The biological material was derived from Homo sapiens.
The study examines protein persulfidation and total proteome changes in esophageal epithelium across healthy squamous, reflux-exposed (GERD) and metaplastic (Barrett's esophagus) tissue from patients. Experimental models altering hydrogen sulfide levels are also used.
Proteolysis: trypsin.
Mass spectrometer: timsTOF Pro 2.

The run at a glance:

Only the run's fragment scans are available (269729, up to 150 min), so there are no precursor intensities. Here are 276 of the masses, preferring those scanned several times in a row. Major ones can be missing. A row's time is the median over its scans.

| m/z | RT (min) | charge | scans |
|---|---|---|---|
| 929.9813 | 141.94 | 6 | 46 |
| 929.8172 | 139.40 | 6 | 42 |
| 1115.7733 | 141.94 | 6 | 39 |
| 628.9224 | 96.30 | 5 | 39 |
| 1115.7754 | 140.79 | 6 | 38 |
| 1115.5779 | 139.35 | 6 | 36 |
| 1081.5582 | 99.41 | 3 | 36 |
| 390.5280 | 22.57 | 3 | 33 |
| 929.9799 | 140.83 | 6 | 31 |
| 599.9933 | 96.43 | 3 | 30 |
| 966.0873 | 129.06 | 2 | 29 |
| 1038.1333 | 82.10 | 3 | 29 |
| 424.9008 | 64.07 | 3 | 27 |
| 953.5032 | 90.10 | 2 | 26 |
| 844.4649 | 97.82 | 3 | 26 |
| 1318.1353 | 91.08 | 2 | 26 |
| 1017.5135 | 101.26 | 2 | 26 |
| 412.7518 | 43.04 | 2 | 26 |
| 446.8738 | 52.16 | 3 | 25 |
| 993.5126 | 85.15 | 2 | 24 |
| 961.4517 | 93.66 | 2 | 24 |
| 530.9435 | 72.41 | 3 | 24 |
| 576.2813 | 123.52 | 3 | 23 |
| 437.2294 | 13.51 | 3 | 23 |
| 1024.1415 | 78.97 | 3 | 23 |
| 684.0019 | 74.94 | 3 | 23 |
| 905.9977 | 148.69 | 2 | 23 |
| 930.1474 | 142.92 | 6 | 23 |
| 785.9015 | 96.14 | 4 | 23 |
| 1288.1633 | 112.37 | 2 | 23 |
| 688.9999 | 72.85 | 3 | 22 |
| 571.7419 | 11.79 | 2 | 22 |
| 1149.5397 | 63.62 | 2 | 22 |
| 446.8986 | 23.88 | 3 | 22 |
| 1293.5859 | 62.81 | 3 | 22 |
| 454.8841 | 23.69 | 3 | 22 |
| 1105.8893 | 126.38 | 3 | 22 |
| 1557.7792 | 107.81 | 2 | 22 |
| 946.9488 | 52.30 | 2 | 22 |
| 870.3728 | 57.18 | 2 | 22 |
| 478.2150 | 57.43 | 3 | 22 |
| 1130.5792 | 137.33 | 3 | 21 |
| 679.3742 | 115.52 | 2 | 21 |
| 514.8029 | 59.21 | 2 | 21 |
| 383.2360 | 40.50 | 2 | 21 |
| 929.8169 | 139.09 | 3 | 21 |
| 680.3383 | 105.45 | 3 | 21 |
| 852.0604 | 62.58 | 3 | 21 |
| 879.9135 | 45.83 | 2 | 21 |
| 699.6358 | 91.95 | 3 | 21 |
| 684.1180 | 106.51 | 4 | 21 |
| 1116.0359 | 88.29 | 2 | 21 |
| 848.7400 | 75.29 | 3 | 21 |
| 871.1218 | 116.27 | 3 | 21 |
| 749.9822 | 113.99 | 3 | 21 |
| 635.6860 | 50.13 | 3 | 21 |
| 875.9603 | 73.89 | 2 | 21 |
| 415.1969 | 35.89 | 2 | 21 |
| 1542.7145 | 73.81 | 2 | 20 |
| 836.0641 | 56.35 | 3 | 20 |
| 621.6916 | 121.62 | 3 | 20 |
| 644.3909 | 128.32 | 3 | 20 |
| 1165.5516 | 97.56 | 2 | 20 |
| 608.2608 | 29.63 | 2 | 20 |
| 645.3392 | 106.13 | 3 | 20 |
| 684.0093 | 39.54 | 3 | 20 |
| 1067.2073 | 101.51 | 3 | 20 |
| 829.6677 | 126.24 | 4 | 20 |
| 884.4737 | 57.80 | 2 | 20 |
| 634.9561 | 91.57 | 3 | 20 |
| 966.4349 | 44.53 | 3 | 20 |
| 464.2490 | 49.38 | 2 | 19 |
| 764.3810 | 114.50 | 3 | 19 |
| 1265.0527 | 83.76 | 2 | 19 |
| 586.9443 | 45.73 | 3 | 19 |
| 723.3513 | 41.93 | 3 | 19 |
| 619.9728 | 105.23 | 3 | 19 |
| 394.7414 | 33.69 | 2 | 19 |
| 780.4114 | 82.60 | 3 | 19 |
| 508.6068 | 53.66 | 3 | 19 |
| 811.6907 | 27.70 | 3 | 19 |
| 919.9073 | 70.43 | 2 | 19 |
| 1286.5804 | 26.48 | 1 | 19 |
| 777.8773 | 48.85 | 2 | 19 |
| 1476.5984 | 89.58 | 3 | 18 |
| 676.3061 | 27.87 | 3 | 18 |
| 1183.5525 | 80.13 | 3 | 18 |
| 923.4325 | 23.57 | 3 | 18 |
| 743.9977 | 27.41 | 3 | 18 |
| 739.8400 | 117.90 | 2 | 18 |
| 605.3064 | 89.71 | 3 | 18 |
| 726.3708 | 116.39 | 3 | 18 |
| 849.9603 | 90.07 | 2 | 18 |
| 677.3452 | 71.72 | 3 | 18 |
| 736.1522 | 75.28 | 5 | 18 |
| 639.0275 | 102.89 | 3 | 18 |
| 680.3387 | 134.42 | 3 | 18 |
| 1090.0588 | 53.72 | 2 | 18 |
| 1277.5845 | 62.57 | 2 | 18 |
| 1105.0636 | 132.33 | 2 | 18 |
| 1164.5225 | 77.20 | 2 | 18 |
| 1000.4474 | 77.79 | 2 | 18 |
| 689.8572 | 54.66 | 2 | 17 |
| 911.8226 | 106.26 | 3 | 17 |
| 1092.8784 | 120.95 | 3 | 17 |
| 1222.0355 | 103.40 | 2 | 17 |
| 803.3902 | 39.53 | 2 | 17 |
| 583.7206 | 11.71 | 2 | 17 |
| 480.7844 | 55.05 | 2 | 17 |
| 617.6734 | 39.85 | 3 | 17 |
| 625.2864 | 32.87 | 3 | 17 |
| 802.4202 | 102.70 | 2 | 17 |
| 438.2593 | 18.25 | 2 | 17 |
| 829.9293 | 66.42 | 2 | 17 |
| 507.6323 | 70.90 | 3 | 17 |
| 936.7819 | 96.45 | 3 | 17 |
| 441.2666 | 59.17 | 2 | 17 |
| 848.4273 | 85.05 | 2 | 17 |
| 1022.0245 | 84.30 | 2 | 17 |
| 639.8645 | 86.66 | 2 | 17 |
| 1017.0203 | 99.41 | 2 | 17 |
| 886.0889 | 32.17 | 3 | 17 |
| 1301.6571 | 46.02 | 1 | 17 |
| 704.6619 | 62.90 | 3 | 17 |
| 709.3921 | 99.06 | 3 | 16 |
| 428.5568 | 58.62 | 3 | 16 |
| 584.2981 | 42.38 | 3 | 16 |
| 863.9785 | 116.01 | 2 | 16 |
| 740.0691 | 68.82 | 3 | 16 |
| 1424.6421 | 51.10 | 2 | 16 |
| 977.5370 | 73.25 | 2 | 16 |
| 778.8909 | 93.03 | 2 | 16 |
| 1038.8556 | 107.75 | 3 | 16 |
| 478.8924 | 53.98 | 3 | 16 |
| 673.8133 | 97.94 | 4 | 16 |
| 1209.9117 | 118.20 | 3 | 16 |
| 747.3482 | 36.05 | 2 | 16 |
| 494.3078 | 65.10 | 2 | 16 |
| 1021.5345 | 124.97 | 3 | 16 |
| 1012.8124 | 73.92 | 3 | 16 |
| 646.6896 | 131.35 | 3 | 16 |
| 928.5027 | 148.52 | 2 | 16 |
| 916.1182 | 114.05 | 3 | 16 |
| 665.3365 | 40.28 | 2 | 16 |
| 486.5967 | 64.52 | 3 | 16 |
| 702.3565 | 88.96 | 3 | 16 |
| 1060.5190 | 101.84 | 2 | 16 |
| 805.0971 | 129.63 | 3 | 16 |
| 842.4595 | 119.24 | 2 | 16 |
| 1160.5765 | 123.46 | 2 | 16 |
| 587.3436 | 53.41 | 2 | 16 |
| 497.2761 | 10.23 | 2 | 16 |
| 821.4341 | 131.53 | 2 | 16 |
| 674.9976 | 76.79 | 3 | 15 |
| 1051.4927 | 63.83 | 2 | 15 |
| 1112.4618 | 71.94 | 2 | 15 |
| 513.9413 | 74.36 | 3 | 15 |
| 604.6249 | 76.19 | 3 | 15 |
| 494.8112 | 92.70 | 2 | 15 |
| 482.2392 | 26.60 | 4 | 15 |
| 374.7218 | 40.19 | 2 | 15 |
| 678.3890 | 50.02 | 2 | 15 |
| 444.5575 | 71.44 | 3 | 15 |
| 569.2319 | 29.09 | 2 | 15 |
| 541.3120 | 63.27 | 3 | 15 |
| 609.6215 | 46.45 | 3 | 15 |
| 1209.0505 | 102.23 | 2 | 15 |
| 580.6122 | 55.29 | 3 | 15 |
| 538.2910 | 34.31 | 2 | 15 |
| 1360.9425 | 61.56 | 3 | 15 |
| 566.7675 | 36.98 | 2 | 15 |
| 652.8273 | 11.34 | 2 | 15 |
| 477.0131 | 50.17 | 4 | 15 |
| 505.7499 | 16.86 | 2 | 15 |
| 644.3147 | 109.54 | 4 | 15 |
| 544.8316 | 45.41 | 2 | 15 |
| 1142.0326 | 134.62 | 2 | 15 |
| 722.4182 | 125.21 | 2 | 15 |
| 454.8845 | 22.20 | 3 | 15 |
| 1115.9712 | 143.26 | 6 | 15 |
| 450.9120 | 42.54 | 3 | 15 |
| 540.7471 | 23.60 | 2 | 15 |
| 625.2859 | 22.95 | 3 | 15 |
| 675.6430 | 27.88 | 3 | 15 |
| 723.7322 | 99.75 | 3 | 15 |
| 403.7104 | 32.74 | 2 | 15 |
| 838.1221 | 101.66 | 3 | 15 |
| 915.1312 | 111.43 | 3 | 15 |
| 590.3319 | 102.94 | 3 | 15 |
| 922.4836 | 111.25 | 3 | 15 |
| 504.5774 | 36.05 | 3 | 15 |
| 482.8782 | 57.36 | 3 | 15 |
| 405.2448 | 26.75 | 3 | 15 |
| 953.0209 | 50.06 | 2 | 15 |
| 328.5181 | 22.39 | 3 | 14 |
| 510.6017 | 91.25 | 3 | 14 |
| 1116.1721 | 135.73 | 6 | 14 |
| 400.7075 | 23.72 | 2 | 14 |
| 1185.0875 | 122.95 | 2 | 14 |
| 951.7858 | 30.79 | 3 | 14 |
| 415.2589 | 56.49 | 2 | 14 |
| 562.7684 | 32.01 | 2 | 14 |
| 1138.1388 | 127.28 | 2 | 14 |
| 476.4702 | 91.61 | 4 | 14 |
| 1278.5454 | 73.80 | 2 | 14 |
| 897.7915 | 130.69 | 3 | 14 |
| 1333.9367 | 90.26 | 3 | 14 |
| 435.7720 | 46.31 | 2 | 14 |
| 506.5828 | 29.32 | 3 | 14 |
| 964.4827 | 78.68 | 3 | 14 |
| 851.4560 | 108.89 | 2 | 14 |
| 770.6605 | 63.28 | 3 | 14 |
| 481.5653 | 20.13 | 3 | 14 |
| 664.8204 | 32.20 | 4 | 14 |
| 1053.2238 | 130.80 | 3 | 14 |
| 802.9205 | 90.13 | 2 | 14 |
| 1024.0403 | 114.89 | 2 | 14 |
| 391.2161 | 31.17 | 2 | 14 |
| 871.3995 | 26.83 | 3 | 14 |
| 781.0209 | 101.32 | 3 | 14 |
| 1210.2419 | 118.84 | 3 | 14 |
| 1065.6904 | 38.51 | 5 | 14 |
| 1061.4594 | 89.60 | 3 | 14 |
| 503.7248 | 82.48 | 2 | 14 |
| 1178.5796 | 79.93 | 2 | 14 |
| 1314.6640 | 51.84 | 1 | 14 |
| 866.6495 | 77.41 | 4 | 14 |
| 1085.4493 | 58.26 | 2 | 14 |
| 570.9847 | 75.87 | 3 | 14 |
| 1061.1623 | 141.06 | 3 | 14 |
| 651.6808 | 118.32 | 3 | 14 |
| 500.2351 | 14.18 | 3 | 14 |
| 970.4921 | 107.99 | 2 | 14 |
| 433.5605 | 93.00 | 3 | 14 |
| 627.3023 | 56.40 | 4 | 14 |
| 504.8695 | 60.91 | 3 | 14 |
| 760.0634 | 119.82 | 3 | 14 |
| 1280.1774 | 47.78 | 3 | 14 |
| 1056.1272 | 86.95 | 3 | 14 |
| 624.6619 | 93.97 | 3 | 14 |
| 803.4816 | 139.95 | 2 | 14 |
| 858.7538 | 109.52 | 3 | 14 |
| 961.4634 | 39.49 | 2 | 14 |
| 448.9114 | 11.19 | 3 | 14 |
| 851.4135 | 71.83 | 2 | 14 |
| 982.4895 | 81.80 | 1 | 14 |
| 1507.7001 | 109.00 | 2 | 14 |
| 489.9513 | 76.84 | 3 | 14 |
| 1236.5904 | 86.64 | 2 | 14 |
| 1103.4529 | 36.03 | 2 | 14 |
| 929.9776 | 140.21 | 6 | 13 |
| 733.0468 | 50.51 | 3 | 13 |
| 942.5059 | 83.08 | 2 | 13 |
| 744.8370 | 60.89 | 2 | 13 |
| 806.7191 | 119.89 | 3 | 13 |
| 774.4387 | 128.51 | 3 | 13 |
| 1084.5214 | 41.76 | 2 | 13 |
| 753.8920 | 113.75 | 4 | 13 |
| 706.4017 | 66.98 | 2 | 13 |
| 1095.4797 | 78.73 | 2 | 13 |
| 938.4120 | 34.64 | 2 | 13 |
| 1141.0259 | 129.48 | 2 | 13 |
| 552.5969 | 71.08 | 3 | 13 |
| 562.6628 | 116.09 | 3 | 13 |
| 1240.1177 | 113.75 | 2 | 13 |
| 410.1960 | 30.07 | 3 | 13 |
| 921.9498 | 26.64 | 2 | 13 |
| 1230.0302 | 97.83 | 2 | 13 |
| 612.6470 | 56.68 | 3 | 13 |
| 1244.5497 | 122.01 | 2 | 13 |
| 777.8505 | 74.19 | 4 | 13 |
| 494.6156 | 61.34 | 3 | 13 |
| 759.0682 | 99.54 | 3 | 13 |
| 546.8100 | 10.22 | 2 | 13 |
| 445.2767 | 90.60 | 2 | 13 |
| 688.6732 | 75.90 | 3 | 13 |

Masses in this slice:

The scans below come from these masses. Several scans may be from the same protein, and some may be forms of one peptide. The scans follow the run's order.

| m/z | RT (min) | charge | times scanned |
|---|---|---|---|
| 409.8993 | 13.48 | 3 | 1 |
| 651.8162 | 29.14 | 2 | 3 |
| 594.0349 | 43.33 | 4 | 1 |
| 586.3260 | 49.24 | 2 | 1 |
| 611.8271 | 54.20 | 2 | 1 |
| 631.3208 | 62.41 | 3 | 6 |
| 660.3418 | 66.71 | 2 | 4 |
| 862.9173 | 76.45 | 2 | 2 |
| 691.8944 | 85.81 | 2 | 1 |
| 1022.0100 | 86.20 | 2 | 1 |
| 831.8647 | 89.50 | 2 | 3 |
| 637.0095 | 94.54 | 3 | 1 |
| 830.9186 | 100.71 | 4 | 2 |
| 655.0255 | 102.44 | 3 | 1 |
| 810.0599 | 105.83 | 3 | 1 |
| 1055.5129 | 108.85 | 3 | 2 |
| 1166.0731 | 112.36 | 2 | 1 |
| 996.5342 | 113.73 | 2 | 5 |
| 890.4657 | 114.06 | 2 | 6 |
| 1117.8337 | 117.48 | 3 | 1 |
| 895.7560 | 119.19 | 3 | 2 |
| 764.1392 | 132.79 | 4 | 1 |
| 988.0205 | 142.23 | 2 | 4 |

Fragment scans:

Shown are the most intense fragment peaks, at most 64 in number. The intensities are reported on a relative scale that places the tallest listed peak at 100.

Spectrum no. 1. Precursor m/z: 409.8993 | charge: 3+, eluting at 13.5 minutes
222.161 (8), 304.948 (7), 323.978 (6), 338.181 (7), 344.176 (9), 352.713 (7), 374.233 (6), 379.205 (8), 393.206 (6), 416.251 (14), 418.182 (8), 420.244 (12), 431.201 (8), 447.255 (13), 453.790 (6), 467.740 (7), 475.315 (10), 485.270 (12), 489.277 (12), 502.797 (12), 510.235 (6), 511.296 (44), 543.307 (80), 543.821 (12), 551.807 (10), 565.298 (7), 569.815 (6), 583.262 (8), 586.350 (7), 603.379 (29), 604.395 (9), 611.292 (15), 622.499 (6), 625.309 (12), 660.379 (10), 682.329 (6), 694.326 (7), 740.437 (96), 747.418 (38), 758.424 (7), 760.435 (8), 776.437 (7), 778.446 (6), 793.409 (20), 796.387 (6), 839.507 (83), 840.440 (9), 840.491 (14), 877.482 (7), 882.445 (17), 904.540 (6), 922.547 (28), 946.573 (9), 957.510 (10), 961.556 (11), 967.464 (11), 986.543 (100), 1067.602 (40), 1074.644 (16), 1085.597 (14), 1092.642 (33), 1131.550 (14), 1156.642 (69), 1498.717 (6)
Sequence: AAVM(ox)VHQLSKK
P(correct): 99%
Protein: Catenin beta-1 (CTNNB1, P35222)
Peaks accounted for:
mz,ion
986.543,y8+
740.437,y6+
839.507,y7+
543.307,y9++
1156.642,y10+
1067.602,y9-H2O+
1092.642,y10-CH4SO+
603.379,y5+
922.547,y8-CH4SO+
1085.597,y9+
625.309,b6+
475.315,y4+
379.205,int. HQL
586.350,y5-NH3+
569.815,y10-H2O++

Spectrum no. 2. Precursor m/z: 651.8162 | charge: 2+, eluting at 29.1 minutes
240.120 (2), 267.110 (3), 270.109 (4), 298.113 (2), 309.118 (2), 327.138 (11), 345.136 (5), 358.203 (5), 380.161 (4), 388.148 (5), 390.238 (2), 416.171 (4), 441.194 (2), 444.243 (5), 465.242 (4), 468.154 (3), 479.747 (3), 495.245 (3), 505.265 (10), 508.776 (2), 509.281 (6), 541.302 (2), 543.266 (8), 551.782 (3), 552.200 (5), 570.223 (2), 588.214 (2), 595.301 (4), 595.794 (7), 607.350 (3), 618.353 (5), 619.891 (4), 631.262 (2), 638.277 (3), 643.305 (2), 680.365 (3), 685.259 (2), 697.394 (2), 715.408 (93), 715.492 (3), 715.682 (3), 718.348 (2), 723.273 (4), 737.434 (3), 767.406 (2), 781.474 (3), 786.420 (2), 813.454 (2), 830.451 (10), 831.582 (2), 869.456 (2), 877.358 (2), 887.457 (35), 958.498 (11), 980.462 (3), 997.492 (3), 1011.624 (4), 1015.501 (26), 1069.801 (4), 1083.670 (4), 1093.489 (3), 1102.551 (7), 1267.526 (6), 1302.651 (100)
Sequence: (ac)-ASSGAGDPLDSKR
P(correct): 99%
Protein: Cytochrome c oxidase assembly factor 3 homolog, mitochondrial (COA3, Q9Y2R0)
Peaks accounted for:
mz,ion
715.408,y6+
887.457,y8+
1015.501,y10+
958.498,y9+
830.451,y7+
505.265,y4+
543.266,y11-NH3++
1102.551,y11+
618.353,y5+
444.243,int. LDSK
345.136,b4+
358.203,y6++
270.109,b3-H2O+
416.171,b5+
595.301,y12++
551.782,y11++
997.492,y10-H2O+
479.747,y9++
570.223,b7-H2O+
697.394,y6-H2O+
441.194,int. DPLD
643.305,p-NH3++
869.456,y8-H2O+

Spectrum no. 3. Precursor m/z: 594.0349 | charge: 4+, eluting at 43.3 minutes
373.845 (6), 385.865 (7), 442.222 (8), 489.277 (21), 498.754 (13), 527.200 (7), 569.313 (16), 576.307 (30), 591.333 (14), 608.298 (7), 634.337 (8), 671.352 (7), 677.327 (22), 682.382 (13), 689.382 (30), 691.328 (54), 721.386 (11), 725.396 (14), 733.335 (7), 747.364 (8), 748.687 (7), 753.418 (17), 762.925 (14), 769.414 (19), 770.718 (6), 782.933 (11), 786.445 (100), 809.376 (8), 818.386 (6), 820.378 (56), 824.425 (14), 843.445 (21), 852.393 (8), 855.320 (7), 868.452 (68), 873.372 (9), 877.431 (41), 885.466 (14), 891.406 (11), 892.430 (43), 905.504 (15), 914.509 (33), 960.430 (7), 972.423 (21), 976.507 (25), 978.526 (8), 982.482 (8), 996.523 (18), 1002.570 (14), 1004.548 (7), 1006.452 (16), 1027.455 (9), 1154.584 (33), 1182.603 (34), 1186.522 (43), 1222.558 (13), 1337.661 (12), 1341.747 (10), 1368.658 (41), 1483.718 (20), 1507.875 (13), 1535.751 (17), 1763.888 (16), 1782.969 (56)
Sequence: IRDKPEEQWWNAEDSEGKR
P(correct): 99%
Protein: Adapter molecule crk (CRK, P46108)
Peaks accounted for:
mz,ion
868.452,b7+
820.378,y7+
691.328,y6+
1368.658,b10+
1182.603,b9+
1154.584,a9+
576.307,y5+
489.277,y4+
996.523,b8+
1535.751,b12-H2O+
498.754,b8++
891.406,y8+
721.386,b6-H2O+
873.372,y14-H2O++
1027.455,b17-NH3++
733.335,b11-NH3++

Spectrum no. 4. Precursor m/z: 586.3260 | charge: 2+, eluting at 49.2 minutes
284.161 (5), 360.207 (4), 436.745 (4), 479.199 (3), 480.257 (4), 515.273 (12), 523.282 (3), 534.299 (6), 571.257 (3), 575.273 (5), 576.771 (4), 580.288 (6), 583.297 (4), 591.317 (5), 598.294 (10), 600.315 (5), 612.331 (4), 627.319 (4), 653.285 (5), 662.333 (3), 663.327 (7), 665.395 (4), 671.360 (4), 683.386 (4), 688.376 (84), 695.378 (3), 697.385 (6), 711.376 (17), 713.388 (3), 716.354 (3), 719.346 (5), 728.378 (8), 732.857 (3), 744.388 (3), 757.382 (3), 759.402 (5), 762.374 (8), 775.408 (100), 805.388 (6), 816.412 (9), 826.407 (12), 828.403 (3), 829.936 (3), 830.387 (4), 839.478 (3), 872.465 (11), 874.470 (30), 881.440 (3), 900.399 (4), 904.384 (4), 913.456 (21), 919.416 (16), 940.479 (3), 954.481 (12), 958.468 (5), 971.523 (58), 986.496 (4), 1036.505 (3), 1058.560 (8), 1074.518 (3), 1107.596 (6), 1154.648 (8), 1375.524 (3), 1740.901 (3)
Sequence: LSPVSPGPVYR
P(correct): 99%
Protein: Protocadherin Fat 2 (FAT2, Q9NYQ8)
Peaks accounted for:
mz,ion
775.408,y7+
688.376,y6+
971.523,y9+
874.470,y8+
954.481,y9-NH3+
1058.560,y10+
534.299,y4+
591.317,y5+
671.360,y6-NH3+
757.382,y7-H2O+

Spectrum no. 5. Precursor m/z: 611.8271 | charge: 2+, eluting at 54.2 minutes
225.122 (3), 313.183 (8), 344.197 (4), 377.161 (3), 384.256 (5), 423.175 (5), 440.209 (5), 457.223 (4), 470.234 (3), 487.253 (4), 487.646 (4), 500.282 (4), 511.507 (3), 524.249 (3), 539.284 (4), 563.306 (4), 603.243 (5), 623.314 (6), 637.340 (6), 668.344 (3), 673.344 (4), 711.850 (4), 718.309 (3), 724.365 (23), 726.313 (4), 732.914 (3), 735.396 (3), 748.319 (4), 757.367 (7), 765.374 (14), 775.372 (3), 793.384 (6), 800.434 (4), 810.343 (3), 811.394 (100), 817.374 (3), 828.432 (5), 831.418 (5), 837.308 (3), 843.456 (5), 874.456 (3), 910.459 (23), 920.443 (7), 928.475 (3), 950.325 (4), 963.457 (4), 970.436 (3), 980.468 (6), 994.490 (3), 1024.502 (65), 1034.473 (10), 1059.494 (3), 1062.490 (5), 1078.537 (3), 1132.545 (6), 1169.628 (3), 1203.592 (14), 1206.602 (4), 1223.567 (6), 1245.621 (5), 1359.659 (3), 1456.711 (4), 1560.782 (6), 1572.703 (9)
Sequence: VVNVSSIM(diox)SVR
P(correct): 90%
Protein: Carbonyl reductase [NADPH] 1 (CBR1, P16152)
Peaks accounted for:
mz,ion
811.394,y7+
1024.502,y9+
910.459,y8+
724.365,y6+
313.183,b3+
793.384,y7-H2O+
637.340,y5+
344.197,y3-NH3+
524.249,y4+

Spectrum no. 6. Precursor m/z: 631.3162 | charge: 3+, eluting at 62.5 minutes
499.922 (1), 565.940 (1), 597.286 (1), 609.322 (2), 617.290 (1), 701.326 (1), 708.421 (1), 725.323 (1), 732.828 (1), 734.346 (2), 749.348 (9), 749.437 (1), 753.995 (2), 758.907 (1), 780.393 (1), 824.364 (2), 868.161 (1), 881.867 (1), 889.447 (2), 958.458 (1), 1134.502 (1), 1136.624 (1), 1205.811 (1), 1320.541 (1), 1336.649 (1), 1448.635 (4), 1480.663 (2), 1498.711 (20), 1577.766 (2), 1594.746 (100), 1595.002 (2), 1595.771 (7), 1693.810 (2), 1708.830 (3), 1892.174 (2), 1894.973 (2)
Sequence: ALLPPDAEGPHGQFVSEK
P(correct): 30%
Other contenders: another sequence or form (70%)
Protein: Carbonyl reductase [NADPH] 1 (CBR1, P16152), if the peptide is right
Peaks accounted for:
mz,ion
1594.746,y15+
749.348,y14++
1480.663,y14-NH3+
609.322,y5+

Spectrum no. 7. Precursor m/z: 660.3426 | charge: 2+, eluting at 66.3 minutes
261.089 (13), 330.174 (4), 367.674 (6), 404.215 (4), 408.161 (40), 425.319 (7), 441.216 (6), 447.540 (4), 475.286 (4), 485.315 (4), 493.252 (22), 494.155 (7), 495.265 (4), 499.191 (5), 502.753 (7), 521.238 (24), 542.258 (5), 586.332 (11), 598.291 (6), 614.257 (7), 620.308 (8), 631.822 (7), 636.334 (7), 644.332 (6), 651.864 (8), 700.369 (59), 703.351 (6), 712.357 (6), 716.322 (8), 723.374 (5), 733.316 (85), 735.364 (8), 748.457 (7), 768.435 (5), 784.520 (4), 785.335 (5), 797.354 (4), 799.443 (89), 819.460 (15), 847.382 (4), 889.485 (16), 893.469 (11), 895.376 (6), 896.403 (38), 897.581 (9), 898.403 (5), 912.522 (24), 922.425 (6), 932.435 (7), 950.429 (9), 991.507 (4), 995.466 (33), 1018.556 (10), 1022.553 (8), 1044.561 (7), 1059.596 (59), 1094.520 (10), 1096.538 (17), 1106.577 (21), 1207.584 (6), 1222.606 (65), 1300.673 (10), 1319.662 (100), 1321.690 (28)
Sequence: PM(diox)FIVNTNVPR
P(correct): 90%
Protein: Macrophage migration inhibitory factor (MIF, P14174)
Peaks accounted for:
mz,ion
799.443,y7+
1222.606,y10+
700.369,y6+
1059.596,y9+
408.161,b3+
912.522,y8+
521.238,b4+
261.089,b2+
586.332,y5+
620.308,b5+
932.435,b8-NH3+

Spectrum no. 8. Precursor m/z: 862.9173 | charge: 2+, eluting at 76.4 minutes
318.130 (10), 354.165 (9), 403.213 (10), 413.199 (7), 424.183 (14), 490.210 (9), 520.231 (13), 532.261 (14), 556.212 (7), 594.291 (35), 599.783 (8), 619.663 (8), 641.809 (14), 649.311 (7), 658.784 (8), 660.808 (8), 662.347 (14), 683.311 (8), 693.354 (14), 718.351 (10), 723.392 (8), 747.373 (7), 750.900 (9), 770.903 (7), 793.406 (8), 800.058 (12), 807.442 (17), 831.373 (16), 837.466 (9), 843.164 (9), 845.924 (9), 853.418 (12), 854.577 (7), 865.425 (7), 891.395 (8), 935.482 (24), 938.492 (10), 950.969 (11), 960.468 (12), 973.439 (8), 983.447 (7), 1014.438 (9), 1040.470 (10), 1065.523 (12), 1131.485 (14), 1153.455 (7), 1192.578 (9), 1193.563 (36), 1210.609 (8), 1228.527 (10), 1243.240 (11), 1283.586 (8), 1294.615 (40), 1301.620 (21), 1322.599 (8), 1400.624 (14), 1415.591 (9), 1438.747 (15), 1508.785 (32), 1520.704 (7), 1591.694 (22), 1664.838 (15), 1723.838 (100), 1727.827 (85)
Sequence: SETITEEELVGLM(diox)NK
P(correct): 85%
Other contenders: another sequence or form (15%)
Protein: Carbonyl reductase [NADPH] 1 (CBR1, P16152)
Peaks accounted for:
mz,ion
1294.615,y11+
1193.563,y10+
594.291,y5+
935.482,y8+
424.183,y3+
693.354,y6+
532.261,b5+
318.130,b3+
413.199,b4-H2O+

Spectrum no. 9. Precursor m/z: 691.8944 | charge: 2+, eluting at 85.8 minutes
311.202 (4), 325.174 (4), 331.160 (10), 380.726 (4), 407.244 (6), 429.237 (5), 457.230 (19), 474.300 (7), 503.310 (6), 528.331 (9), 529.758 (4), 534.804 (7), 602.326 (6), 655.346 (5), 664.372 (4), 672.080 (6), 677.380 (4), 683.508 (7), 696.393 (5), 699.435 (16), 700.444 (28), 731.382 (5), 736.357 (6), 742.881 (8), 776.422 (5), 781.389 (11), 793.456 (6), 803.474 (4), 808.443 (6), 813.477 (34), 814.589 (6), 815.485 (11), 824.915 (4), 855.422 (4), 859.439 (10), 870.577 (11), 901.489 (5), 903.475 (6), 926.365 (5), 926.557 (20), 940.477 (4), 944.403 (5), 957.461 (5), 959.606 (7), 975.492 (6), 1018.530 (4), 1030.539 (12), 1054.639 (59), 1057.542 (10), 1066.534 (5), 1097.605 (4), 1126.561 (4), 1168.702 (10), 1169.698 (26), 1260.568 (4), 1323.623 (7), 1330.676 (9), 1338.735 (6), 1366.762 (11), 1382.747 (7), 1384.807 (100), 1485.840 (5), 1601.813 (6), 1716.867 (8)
Sequence: DVIEINPVTGVVK
P(correct): 90%
Protein: Protocadherin Fat 2 (FAT2, Q9NYQ8)
Peaks accounted for:
mz,ion
813.477,y8+
926.557,y9+
457.230,b4+
699.435,y7+
781.389,b7+
1168.702,y11+
407.244,y8++
503.310,y5+

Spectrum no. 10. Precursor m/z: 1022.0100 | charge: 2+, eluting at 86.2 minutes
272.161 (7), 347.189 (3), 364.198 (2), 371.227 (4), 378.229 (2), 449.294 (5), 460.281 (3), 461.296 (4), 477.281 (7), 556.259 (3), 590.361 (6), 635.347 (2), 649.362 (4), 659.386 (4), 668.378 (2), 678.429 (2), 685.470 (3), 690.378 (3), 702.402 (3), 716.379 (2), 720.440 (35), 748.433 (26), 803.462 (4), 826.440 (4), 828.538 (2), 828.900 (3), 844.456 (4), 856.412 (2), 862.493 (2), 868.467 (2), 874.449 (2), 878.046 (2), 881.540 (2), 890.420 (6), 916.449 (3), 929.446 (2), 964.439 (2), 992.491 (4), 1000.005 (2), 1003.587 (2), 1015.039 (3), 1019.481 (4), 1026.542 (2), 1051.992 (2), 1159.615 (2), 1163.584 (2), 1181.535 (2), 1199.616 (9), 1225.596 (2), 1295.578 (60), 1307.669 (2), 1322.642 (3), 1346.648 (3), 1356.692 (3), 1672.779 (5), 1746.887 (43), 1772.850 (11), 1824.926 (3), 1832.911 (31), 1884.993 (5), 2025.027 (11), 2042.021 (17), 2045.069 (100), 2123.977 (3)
Sequence: HAVVN(deam)LINYQDDAELATR
P(correct): 30%
Other contenders: another sequence or form (70%)
Protein: Catenin beta-1 (CTNNB1, P35222), if the peptide is right
Peaks accounted for:
mz,ion
1295.578,y11+
720.440,a7+
748.433,b7+
890.420,y8+
844.456,b8-H2O+
460.281,y4+
1181.535,y10+
635.347,b6+

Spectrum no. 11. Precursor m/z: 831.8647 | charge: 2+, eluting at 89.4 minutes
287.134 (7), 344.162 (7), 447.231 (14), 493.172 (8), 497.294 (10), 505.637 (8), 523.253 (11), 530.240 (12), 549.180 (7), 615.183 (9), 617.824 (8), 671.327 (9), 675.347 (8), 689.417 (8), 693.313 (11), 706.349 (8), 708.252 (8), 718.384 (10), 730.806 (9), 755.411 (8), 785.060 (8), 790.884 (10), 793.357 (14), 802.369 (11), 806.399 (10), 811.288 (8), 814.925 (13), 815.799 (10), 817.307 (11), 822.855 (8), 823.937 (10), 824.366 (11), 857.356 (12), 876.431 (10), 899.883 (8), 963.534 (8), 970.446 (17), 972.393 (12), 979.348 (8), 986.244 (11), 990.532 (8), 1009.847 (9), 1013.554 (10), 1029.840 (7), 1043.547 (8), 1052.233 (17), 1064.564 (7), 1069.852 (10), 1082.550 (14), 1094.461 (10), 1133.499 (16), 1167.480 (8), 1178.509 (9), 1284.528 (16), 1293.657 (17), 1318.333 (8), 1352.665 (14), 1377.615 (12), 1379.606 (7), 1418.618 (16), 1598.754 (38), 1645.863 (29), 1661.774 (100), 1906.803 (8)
Sequence: M(ox)PVWYIM(ox)DEFGSR
P(correct): 90%
Protein: Tubulin--tyrosine ligase-like protein 12 (TTLL12, Q14166)
Peaks accounted for:
mz,ion
970.446,y8+
1133.499,y9+
1418.618,y11+
793.357,y7-CH4SO+
857.356,y7+
530.240,b4+
693.313,b5+
806.399,b6+
822.855,p-H2O++
344.162,b3+

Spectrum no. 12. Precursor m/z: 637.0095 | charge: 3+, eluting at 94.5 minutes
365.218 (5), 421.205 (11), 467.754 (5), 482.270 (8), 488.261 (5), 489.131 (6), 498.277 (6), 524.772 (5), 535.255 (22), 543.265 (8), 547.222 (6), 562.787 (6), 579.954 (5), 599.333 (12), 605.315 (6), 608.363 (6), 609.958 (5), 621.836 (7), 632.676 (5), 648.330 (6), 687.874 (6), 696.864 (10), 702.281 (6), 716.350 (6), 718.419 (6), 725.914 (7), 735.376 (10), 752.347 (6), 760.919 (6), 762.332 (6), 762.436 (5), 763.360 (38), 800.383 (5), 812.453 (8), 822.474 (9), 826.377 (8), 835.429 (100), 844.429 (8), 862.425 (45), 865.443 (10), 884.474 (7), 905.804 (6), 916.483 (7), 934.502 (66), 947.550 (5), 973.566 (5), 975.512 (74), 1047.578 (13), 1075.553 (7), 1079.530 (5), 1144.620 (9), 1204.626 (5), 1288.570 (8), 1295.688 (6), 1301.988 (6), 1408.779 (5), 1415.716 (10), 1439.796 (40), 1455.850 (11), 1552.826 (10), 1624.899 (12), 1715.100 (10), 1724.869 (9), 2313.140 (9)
Sequence: KEYGGLDVLVN(deam)NAGIAFK
P(correct): 60%
Other contenders: KEYGGLDVLVNN(deam)AGIAFK (35%)
The peaks do not settle the modification site.
Protein: Carbonyl reductase [NADPH] 1 (CBR1, P16152)
Peaks accounted for (best match):
mz,ion
835.429,y8+
975.512,b9+
934.502,y9+
862.425,b8+
763.360,b7+
535.255,b5+
1047.578,y10+
421.205,b3+
844.429,b8-H2O+
716.350,b14++
687.874,y13++
648.330,b6+
365.218,y3+
488.261,b9++
467.754,y9++

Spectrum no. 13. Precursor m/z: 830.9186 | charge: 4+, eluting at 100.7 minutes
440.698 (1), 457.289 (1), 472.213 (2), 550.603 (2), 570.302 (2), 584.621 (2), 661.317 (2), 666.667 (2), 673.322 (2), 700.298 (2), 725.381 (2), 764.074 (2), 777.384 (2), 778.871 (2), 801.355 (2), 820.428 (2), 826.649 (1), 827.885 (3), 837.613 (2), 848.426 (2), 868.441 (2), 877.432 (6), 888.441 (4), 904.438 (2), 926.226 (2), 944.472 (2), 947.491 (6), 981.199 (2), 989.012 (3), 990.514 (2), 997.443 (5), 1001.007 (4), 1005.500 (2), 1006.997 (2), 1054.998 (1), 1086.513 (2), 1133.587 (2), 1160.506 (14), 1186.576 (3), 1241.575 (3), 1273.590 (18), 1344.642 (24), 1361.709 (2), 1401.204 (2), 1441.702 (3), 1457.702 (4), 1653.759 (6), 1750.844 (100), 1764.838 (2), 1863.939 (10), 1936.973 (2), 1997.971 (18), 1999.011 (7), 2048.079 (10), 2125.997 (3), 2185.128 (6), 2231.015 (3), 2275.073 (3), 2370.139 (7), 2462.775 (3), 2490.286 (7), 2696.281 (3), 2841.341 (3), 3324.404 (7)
Sequence: SPEEGAETPVYLALLPPDAEGPHGQFVSEKR
P(correct): 90%
Protein: Carbonyl reductase [NADPH] 1 (CBR1, P16152)
Peaks accounted for:
mz,ion
1750.844,y16+
1344.642,b13+
1273.590,b12+
1160.506,b11+
1863.939,y17+
2048.079,y19+
997.443,b10+
1457.702,b14+
989.012,y18++
1441.702,y13+
778.871,y14++
826.649,p-NH3++++

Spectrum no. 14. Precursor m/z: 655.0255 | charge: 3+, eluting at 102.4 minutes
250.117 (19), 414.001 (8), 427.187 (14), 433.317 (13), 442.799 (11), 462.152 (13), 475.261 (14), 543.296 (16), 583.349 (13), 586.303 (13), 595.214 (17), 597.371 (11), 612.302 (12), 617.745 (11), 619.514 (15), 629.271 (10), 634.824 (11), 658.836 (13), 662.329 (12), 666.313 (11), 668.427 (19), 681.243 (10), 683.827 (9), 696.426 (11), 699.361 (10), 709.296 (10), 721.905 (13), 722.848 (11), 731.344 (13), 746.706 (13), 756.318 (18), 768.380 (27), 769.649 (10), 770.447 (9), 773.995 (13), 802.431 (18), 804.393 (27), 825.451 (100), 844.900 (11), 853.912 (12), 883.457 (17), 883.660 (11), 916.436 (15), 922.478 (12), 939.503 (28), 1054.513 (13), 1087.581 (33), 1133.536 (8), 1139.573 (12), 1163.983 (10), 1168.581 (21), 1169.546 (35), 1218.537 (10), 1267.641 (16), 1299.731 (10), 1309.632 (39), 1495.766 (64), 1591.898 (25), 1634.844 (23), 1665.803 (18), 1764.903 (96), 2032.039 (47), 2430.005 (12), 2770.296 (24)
Sequence: VVVGILDVNDNPPIFSHK
P(correct): 90%
Protein: Protocadherin Fat 2 (FAT2, Q9NYQ8)
Peaks accounted for:
mz,ion
825.451,y7+
1764.903,y16+
1495.766,y13+
939.503,y8+
1168.581,y10+
1267.641,y11+
1054.513,y9+
922.478,y8-NH3+
696.426,b7+

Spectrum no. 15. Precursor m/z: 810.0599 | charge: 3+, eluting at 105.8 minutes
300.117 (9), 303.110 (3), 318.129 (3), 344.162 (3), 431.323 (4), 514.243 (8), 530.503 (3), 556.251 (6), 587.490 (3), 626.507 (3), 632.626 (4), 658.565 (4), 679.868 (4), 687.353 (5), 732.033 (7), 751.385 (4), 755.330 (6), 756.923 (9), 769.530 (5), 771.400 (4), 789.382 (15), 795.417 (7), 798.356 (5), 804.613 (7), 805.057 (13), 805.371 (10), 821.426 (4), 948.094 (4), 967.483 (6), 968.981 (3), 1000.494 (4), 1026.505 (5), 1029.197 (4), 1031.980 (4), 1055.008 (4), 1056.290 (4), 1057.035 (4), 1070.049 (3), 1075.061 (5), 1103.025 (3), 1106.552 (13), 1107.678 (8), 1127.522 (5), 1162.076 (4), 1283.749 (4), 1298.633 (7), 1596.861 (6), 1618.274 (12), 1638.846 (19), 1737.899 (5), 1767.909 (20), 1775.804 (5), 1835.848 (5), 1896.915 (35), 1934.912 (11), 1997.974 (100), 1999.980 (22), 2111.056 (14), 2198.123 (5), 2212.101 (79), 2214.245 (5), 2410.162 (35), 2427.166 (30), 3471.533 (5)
Against scan 8, the neutral mass is about 703.34 Da heavier. Recurring here: scan 8's b3+. Moved by the same mass: that scan's y8+ to 1638.846 (y14+ here), y10+ to 1896.915 (y16+ here), y11+ to 1997.974 (y17+ here).
Sequence: SETITEEELVGLM(ox)NKFVEDTK
P(correct): 90%
Protein: Carbonyl reductase [NADPH] 1 (CBR1, P16152)
Peaks accounted for:
mz,ion
1997.974,y17+
2212.101,y19+
1896.915,y16+
1638.846,y14+
2111.056,y18+
1106.552,y19++
300.117,b3-H2O+
514.243,b5-H2O+
1162.076,y20-H2O++
968.981,b17++
318.129,b3+

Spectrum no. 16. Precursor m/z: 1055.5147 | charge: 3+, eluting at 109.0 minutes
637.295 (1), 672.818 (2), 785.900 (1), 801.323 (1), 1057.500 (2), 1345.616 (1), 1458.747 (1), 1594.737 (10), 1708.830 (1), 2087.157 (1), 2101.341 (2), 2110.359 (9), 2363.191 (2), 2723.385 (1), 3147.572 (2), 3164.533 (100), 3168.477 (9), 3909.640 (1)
Sequence: SPEEGAETPVYLALLPPDAEGPHGQFVSEK
P(correct): 60%
Other contenders: another sequence or form (40%)
Protein: Carbonyl reductase [NADPH] 1 (CBR1, P16152), if the peptide is right
Peaks accounted for:
mz,ion
3164.533,p+
1594.737,y15+
801.323,b8+

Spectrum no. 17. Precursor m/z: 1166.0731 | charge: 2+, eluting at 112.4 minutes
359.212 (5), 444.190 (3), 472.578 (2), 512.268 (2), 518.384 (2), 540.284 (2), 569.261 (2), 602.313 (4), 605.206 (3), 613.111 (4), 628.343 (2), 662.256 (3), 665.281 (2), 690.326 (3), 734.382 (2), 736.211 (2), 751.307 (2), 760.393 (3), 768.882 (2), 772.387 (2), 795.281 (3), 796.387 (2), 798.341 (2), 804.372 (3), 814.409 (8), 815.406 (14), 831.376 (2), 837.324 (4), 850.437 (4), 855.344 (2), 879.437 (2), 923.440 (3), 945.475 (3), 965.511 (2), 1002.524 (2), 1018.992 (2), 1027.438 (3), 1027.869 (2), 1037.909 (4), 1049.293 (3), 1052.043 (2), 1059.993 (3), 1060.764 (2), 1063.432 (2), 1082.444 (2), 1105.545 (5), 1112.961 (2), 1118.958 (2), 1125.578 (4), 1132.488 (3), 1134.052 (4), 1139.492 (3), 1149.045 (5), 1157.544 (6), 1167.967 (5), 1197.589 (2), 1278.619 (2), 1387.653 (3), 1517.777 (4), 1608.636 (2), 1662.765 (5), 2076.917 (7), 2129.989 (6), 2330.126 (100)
Sequence: no peptide assigned

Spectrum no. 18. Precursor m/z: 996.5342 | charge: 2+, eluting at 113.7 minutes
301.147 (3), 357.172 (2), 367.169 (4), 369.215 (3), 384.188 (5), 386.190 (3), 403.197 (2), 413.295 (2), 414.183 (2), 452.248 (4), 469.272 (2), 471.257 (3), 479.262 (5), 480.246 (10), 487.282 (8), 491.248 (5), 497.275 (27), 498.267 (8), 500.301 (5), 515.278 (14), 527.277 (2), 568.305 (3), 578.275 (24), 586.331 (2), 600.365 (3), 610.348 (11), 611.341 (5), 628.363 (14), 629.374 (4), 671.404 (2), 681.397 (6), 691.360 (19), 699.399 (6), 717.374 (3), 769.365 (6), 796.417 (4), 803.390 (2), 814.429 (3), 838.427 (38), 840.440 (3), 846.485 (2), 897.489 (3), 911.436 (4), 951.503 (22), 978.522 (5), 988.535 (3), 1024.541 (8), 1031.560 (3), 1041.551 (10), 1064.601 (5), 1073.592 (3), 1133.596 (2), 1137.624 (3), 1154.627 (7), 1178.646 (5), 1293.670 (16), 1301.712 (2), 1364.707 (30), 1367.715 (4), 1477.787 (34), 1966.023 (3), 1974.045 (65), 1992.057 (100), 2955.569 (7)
Sequence: QATTIIADNIIFLSDQTK
P(correct): 99%
Protein: Single-stranded DNA-binding protein, mitochondrial (SSBP1, Q04837)
Peaks accounted for:
mz,ion
1992.057,p+
838.427,y7+
1477.787,y13+
1364.707,y12+
497.275,b5-H2O+
578.275,y5+
951.503,y8+
691.360,y6+
1293.670,y11+
515.278,b5+
628.363,b6+
610.348,b6-H2O+
1041.551,b10+
487.282,a5+
1024.541,b10-NH3+
1154.627,b11+
681.397,b7-H2O+
699.399,b7+
611.341,b6-NH3+
491.248,y4+
1064.601,y9+
1178.646,y10+
384.188,b4-H2O+
796.417,b8-H2O+
911.436,b9-NH3+
301.147,b3+
600.365,a6+
1137.624,b11-NH3+
814.429,b8+
671.404,a7+
1301.712,b12+

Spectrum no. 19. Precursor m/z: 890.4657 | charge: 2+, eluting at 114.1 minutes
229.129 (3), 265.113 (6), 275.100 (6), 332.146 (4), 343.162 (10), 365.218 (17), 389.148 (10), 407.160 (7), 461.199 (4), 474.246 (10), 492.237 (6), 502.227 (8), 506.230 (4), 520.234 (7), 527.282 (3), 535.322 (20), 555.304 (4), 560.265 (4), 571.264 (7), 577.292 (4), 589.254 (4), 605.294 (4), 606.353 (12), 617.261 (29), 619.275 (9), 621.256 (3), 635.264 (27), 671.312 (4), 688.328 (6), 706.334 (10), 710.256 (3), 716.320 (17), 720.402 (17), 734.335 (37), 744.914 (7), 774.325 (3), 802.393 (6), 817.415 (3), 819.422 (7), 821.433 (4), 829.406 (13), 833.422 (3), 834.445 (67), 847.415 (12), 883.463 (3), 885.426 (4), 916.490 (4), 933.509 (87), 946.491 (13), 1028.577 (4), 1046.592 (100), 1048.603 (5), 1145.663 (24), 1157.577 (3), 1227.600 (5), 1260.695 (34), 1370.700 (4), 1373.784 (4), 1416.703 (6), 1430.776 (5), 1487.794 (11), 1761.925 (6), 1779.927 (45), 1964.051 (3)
Sequence: EYGGLDVLVNNAGIAFK
P(correct): 99%
Protein: Carbonyl reductase [NADPH] 1 (CBR1, P16152)
Peaks accounted for:
mz,ion
1046.592,y10+
933.509,y9+
834.445,y8+
1779.927,p+
734.335,b7+
1260.695,y12+
617.261,b6-H2O+
635.264,b6+
1145.663,y11+
535.322,y5+
365.218,y3+
716.320,b7-H2O+
720.402,y7+
946.491,b9+
829.406,b8-H2O+
847.415,b8+
606.353,y6+
1487.794,y15+
389.148,b4-H2O+
343.162,int. GGLD
706.334,a7+
502.227,b5-H2O+
819.422,a8+
407.160,b4+
520.234,b5+
275.100,b2-H2O+
265.113,a2+
1430.776,y14+
1227.600,b12-H2O+
916.490,y9-NH3+
1373.784,y13+
817.415,y8-NH3+

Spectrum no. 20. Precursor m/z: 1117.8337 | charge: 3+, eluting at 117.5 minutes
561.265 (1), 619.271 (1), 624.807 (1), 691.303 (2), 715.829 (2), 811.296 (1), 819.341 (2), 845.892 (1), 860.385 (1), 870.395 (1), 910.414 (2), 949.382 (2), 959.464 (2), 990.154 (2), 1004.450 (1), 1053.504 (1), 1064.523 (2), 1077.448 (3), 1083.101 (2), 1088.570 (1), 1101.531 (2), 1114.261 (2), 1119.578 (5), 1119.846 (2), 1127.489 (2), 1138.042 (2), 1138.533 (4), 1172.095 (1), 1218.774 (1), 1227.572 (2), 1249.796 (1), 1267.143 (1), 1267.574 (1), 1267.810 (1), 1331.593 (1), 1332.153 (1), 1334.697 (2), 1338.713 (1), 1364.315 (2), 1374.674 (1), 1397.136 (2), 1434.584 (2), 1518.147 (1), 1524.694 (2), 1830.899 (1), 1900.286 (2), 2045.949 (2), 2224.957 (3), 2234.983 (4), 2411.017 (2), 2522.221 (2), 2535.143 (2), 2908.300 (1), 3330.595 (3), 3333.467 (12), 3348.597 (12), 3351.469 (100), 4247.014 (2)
Sequence: LEHEVFDAGEVFGIM(ox)QVEEVEEEEDEAAR
P(correct): 90%
Protein: Tubulin--tyrosine ligase-like protein 12 (TTLL12, Q14166)
Peaks accounted for:
mz,ion
3351.469,p+
1077.448,y9+
2224.957,y19+
1138.042,b20++
959.464,b17++
1434.584,y12+
2411.017,y21+
715.829,b13++
1127.489,b10+
819.341,y7+
561.265,y5+
1518.147,b26++
1331.593,b23++
870.395,b7+
2908.300,y26-CH4SO+
845.892,b15++

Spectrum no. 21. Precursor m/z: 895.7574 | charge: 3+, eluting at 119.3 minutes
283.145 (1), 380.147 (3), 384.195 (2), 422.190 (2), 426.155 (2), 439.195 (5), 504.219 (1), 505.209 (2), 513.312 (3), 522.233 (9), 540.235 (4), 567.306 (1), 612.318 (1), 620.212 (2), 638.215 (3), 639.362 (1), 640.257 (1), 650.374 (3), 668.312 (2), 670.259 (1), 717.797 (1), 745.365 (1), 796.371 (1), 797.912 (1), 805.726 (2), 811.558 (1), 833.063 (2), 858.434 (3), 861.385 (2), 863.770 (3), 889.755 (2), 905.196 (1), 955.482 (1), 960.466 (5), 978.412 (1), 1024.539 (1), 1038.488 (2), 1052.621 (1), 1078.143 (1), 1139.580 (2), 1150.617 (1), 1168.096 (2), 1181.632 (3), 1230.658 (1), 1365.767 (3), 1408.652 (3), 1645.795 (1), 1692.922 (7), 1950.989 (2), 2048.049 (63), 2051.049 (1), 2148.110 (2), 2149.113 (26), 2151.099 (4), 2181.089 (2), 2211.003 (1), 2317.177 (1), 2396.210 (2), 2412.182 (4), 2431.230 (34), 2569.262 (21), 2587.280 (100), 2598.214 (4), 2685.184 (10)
Sequence: SS(ph)PGQTPEEGAQALAEFAALHGPALR
P(correct): 50%
Other contenders: S(ph)SPGQTPEEGAQALAEFAALHGPALR (35%)
The peaks do not settle the modification site.
Protein: Tubulin--tyrosine ligase-like protein 12 (TTLL12, Q14166)
Peaks accounted for (best match):
mz,ion
2048.049,y20+
2431.230,y24+
2149.113,y21+
1692.922,y17+
439.195,b5-H3PO4+
540.235,b6-H3PO4+
2598.214,y25+
650.374,y6+
1365.767,y13+
513.312,y5+
1181.632,y11+
638.215,b6+
889.755,p-H2O+++
1950.989,y19+
620.212,b6-H2O+
2317.177,y23-NH3+
1024.539,y20++
1052.621,y10+

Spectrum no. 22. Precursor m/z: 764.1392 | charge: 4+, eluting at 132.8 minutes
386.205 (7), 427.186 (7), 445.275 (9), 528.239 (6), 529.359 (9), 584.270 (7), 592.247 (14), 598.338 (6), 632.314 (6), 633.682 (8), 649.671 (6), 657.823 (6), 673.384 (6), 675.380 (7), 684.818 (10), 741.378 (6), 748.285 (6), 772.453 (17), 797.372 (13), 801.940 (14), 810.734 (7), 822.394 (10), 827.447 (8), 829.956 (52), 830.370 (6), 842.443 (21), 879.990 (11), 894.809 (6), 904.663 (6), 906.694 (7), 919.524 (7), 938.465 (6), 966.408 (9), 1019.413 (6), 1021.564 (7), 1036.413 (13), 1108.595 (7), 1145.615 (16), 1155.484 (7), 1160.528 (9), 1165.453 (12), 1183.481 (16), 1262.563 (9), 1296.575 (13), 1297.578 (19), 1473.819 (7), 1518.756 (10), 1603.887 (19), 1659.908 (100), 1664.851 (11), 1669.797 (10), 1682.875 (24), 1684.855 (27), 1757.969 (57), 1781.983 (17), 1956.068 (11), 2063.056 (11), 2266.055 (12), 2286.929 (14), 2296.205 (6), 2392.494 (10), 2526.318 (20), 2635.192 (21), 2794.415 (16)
Sequence: ELASQPDVDGFLVGGASLKPEFVDIINAK with an aluminium ion in place of three protons (+23.958 Da); the site is not settled
P(correct): 40%
Other contenders: another sequence or form (60%)
Protein: Triosephosphate isomerase (TPI1, P60174), if the peptide is right
Peaks accounted for:
mz,ion
1757.969,y17+
829.956,y16++
1297.578,b12+ isotope
772.453,y7+
1145.615,y10+
1183.481,b11+
1036.413,b10+
1296.575,b12+
445.275,y4+
1473.819,y13+
919.524,y8+
1155.484,a11+
673.384,y6+

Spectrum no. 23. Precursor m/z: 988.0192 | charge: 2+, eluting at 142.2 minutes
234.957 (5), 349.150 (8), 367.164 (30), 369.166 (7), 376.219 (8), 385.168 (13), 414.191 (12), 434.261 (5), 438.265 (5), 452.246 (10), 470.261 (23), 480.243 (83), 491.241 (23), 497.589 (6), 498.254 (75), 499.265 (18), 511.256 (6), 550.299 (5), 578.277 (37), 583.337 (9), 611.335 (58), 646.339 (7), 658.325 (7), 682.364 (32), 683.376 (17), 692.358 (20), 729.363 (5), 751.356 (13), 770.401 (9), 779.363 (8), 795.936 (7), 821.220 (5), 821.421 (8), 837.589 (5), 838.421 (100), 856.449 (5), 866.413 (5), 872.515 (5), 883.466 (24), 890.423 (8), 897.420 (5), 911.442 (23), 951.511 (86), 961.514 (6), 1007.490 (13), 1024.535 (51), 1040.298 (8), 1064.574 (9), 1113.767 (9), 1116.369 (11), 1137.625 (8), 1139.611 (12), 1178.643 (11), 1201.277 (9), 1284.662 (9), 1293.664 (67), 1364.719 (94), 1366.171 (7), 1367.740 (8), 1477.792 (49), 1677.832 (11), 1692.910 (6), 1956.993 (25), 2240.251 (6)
Against scan 18, the neutral mass is about 17.03 Da lighter. Shared peaks include that scan's y4+, y5+, y7+, y8+, y10+, y11+, y12+ and y13+. Moved by the same mass: that scan's b5+ to 498.254, b6+ to 611.335, b7+ to 682.364, b10+ to 1024.535, b12+ to 1284.662.
Sequence: (pyro)-QATTIIADNIIFLSDQTK
P(correct): 99%
Protein: Single-stranded DNA-binding protein, mitochondrial (SSBP1, Q04837)
Peaks accounted for:
mz,ion
838.421,y7+
1364.719,y12+
951.511,y8+
480.243,b5-H2O+
498.254,b5+
1293.664,y11+
611.335,b6+
1024.535,b10+
1477.792,y13+
578.277,y5+
682.364,b7+
367.164,b4-H2O+
911.442,b9+
491.241,y4+
470.261,a5+
385.168,b4+
1007.490,b10-NH3+
1178.643,y10+
1284.662,b12+
376.219,y3+
1137.625,b11+
795.936,y14++

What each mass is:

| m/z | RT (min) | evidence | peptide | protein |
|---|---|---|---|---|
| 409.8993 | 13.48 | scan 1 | AAVM(ox)VHQLSKK | CTNNB1 |
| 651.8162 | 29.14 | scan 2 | (ac)-ASSGAGDPLDSKR | COA3 |
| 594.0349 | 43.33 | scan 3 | IRDKPEEQWWNAEDSEGKR | CRK |
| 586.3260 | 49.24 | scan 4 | LSPVSPGPVYR | FAT2 |
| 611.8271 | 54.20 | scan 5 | VVNVSSIM(diox)SVR | CBR1 |
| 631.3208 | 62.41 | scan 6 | ALLPPDAEGPHGQFVSEK (only a guess) | CBR1, if the peptide is right |
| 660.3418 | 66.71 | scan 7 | PM(diox)FIVNTNVPR | MIF |
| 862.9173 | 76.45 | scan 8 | SETITEEELVGLM(diox)NK | CBR1 |
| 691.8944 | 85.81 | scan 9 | DVIEINPVTGVVK | FAT2 |
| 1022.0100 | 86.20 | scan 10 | HAVVN(deam)LINYQDDAELATR (only a guess) | CTNNB1, if the peptide is right |
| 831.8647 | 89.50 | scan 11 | M(ox)PVWYIM(ox)DEFGSR | TTLL12 |
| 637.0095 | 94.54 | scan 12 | KEYGGLDVLVN(deam)NAGIAFK (site uncertain) | CBR1 |
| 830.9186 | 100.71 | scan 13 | SPEEGAETPVYLALLPPDAEGPHGQFVSEKR | CBR1 |
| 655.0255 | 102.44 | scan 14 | VVVGILDVNDNPPIFSHK | FAT2 |
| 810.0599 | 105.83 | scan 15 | SETITEEELVGLM(ox)NKFVEDTK | CBR1 |
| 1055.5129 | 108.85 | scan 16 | SPEEGAETPVYLALLPPDAEGPHGQFVSEK (uncertain) | CBR1, if the peptide is right |
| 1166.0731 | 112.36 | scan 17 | no label | - |
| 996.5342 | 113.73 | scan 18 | QATTIIADNIIFLSDQTK | SSBP1 |
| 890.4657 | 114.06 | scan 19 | EYGGLDVLVNNAGIAFK | CBR1 |
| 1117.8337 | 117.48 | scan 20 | LEHEVFDAGEVFGIM(ox)QVEEVEEEEDEAAR | TTLL12 |
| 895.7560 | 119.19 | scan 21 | SS(ph)PGQTPEEGAQALAEFAALHGPALR (site uncertain) | TTLL12 |
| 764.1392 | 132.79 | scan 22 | ELASQPDVDGFLVGGASLKPEFVDIINAK with an aluminium ion in place of three protons (+23.958 Da); the site is not settled (only a guess) | TPI1, if the peptide is right |
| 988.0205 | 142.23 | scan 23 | (pyro)-QATTIIADNIIFLSDQTK | SSBP1 |

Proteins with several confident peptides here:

- Scans 4, 9 and 14: 3 peptides of Protocadherin Fat 2 (FAT2, Q9NYQ8). These scans cover residues 1228-1245, 1255-1265 and 2632-2644 of its 4349 residues.
- Scans 5, 8, 12, 13, 15 and 19: 6 peptides of Carbonyl reductase [NADPH] 1 (CBR1, P16152). These scans cover residues 79-96, 135-145, 160-180 and 243-273 of its 277 residues. Scans 6 and 16 may belong here too.
- Scans 11, 20 and 21: 3 peptides of Tubulin--tyrosine ligase-like protein 12 (TTLL12, Q14166). These scans cover residues 15-40, 56-84 and 188-200 of its 644 residues.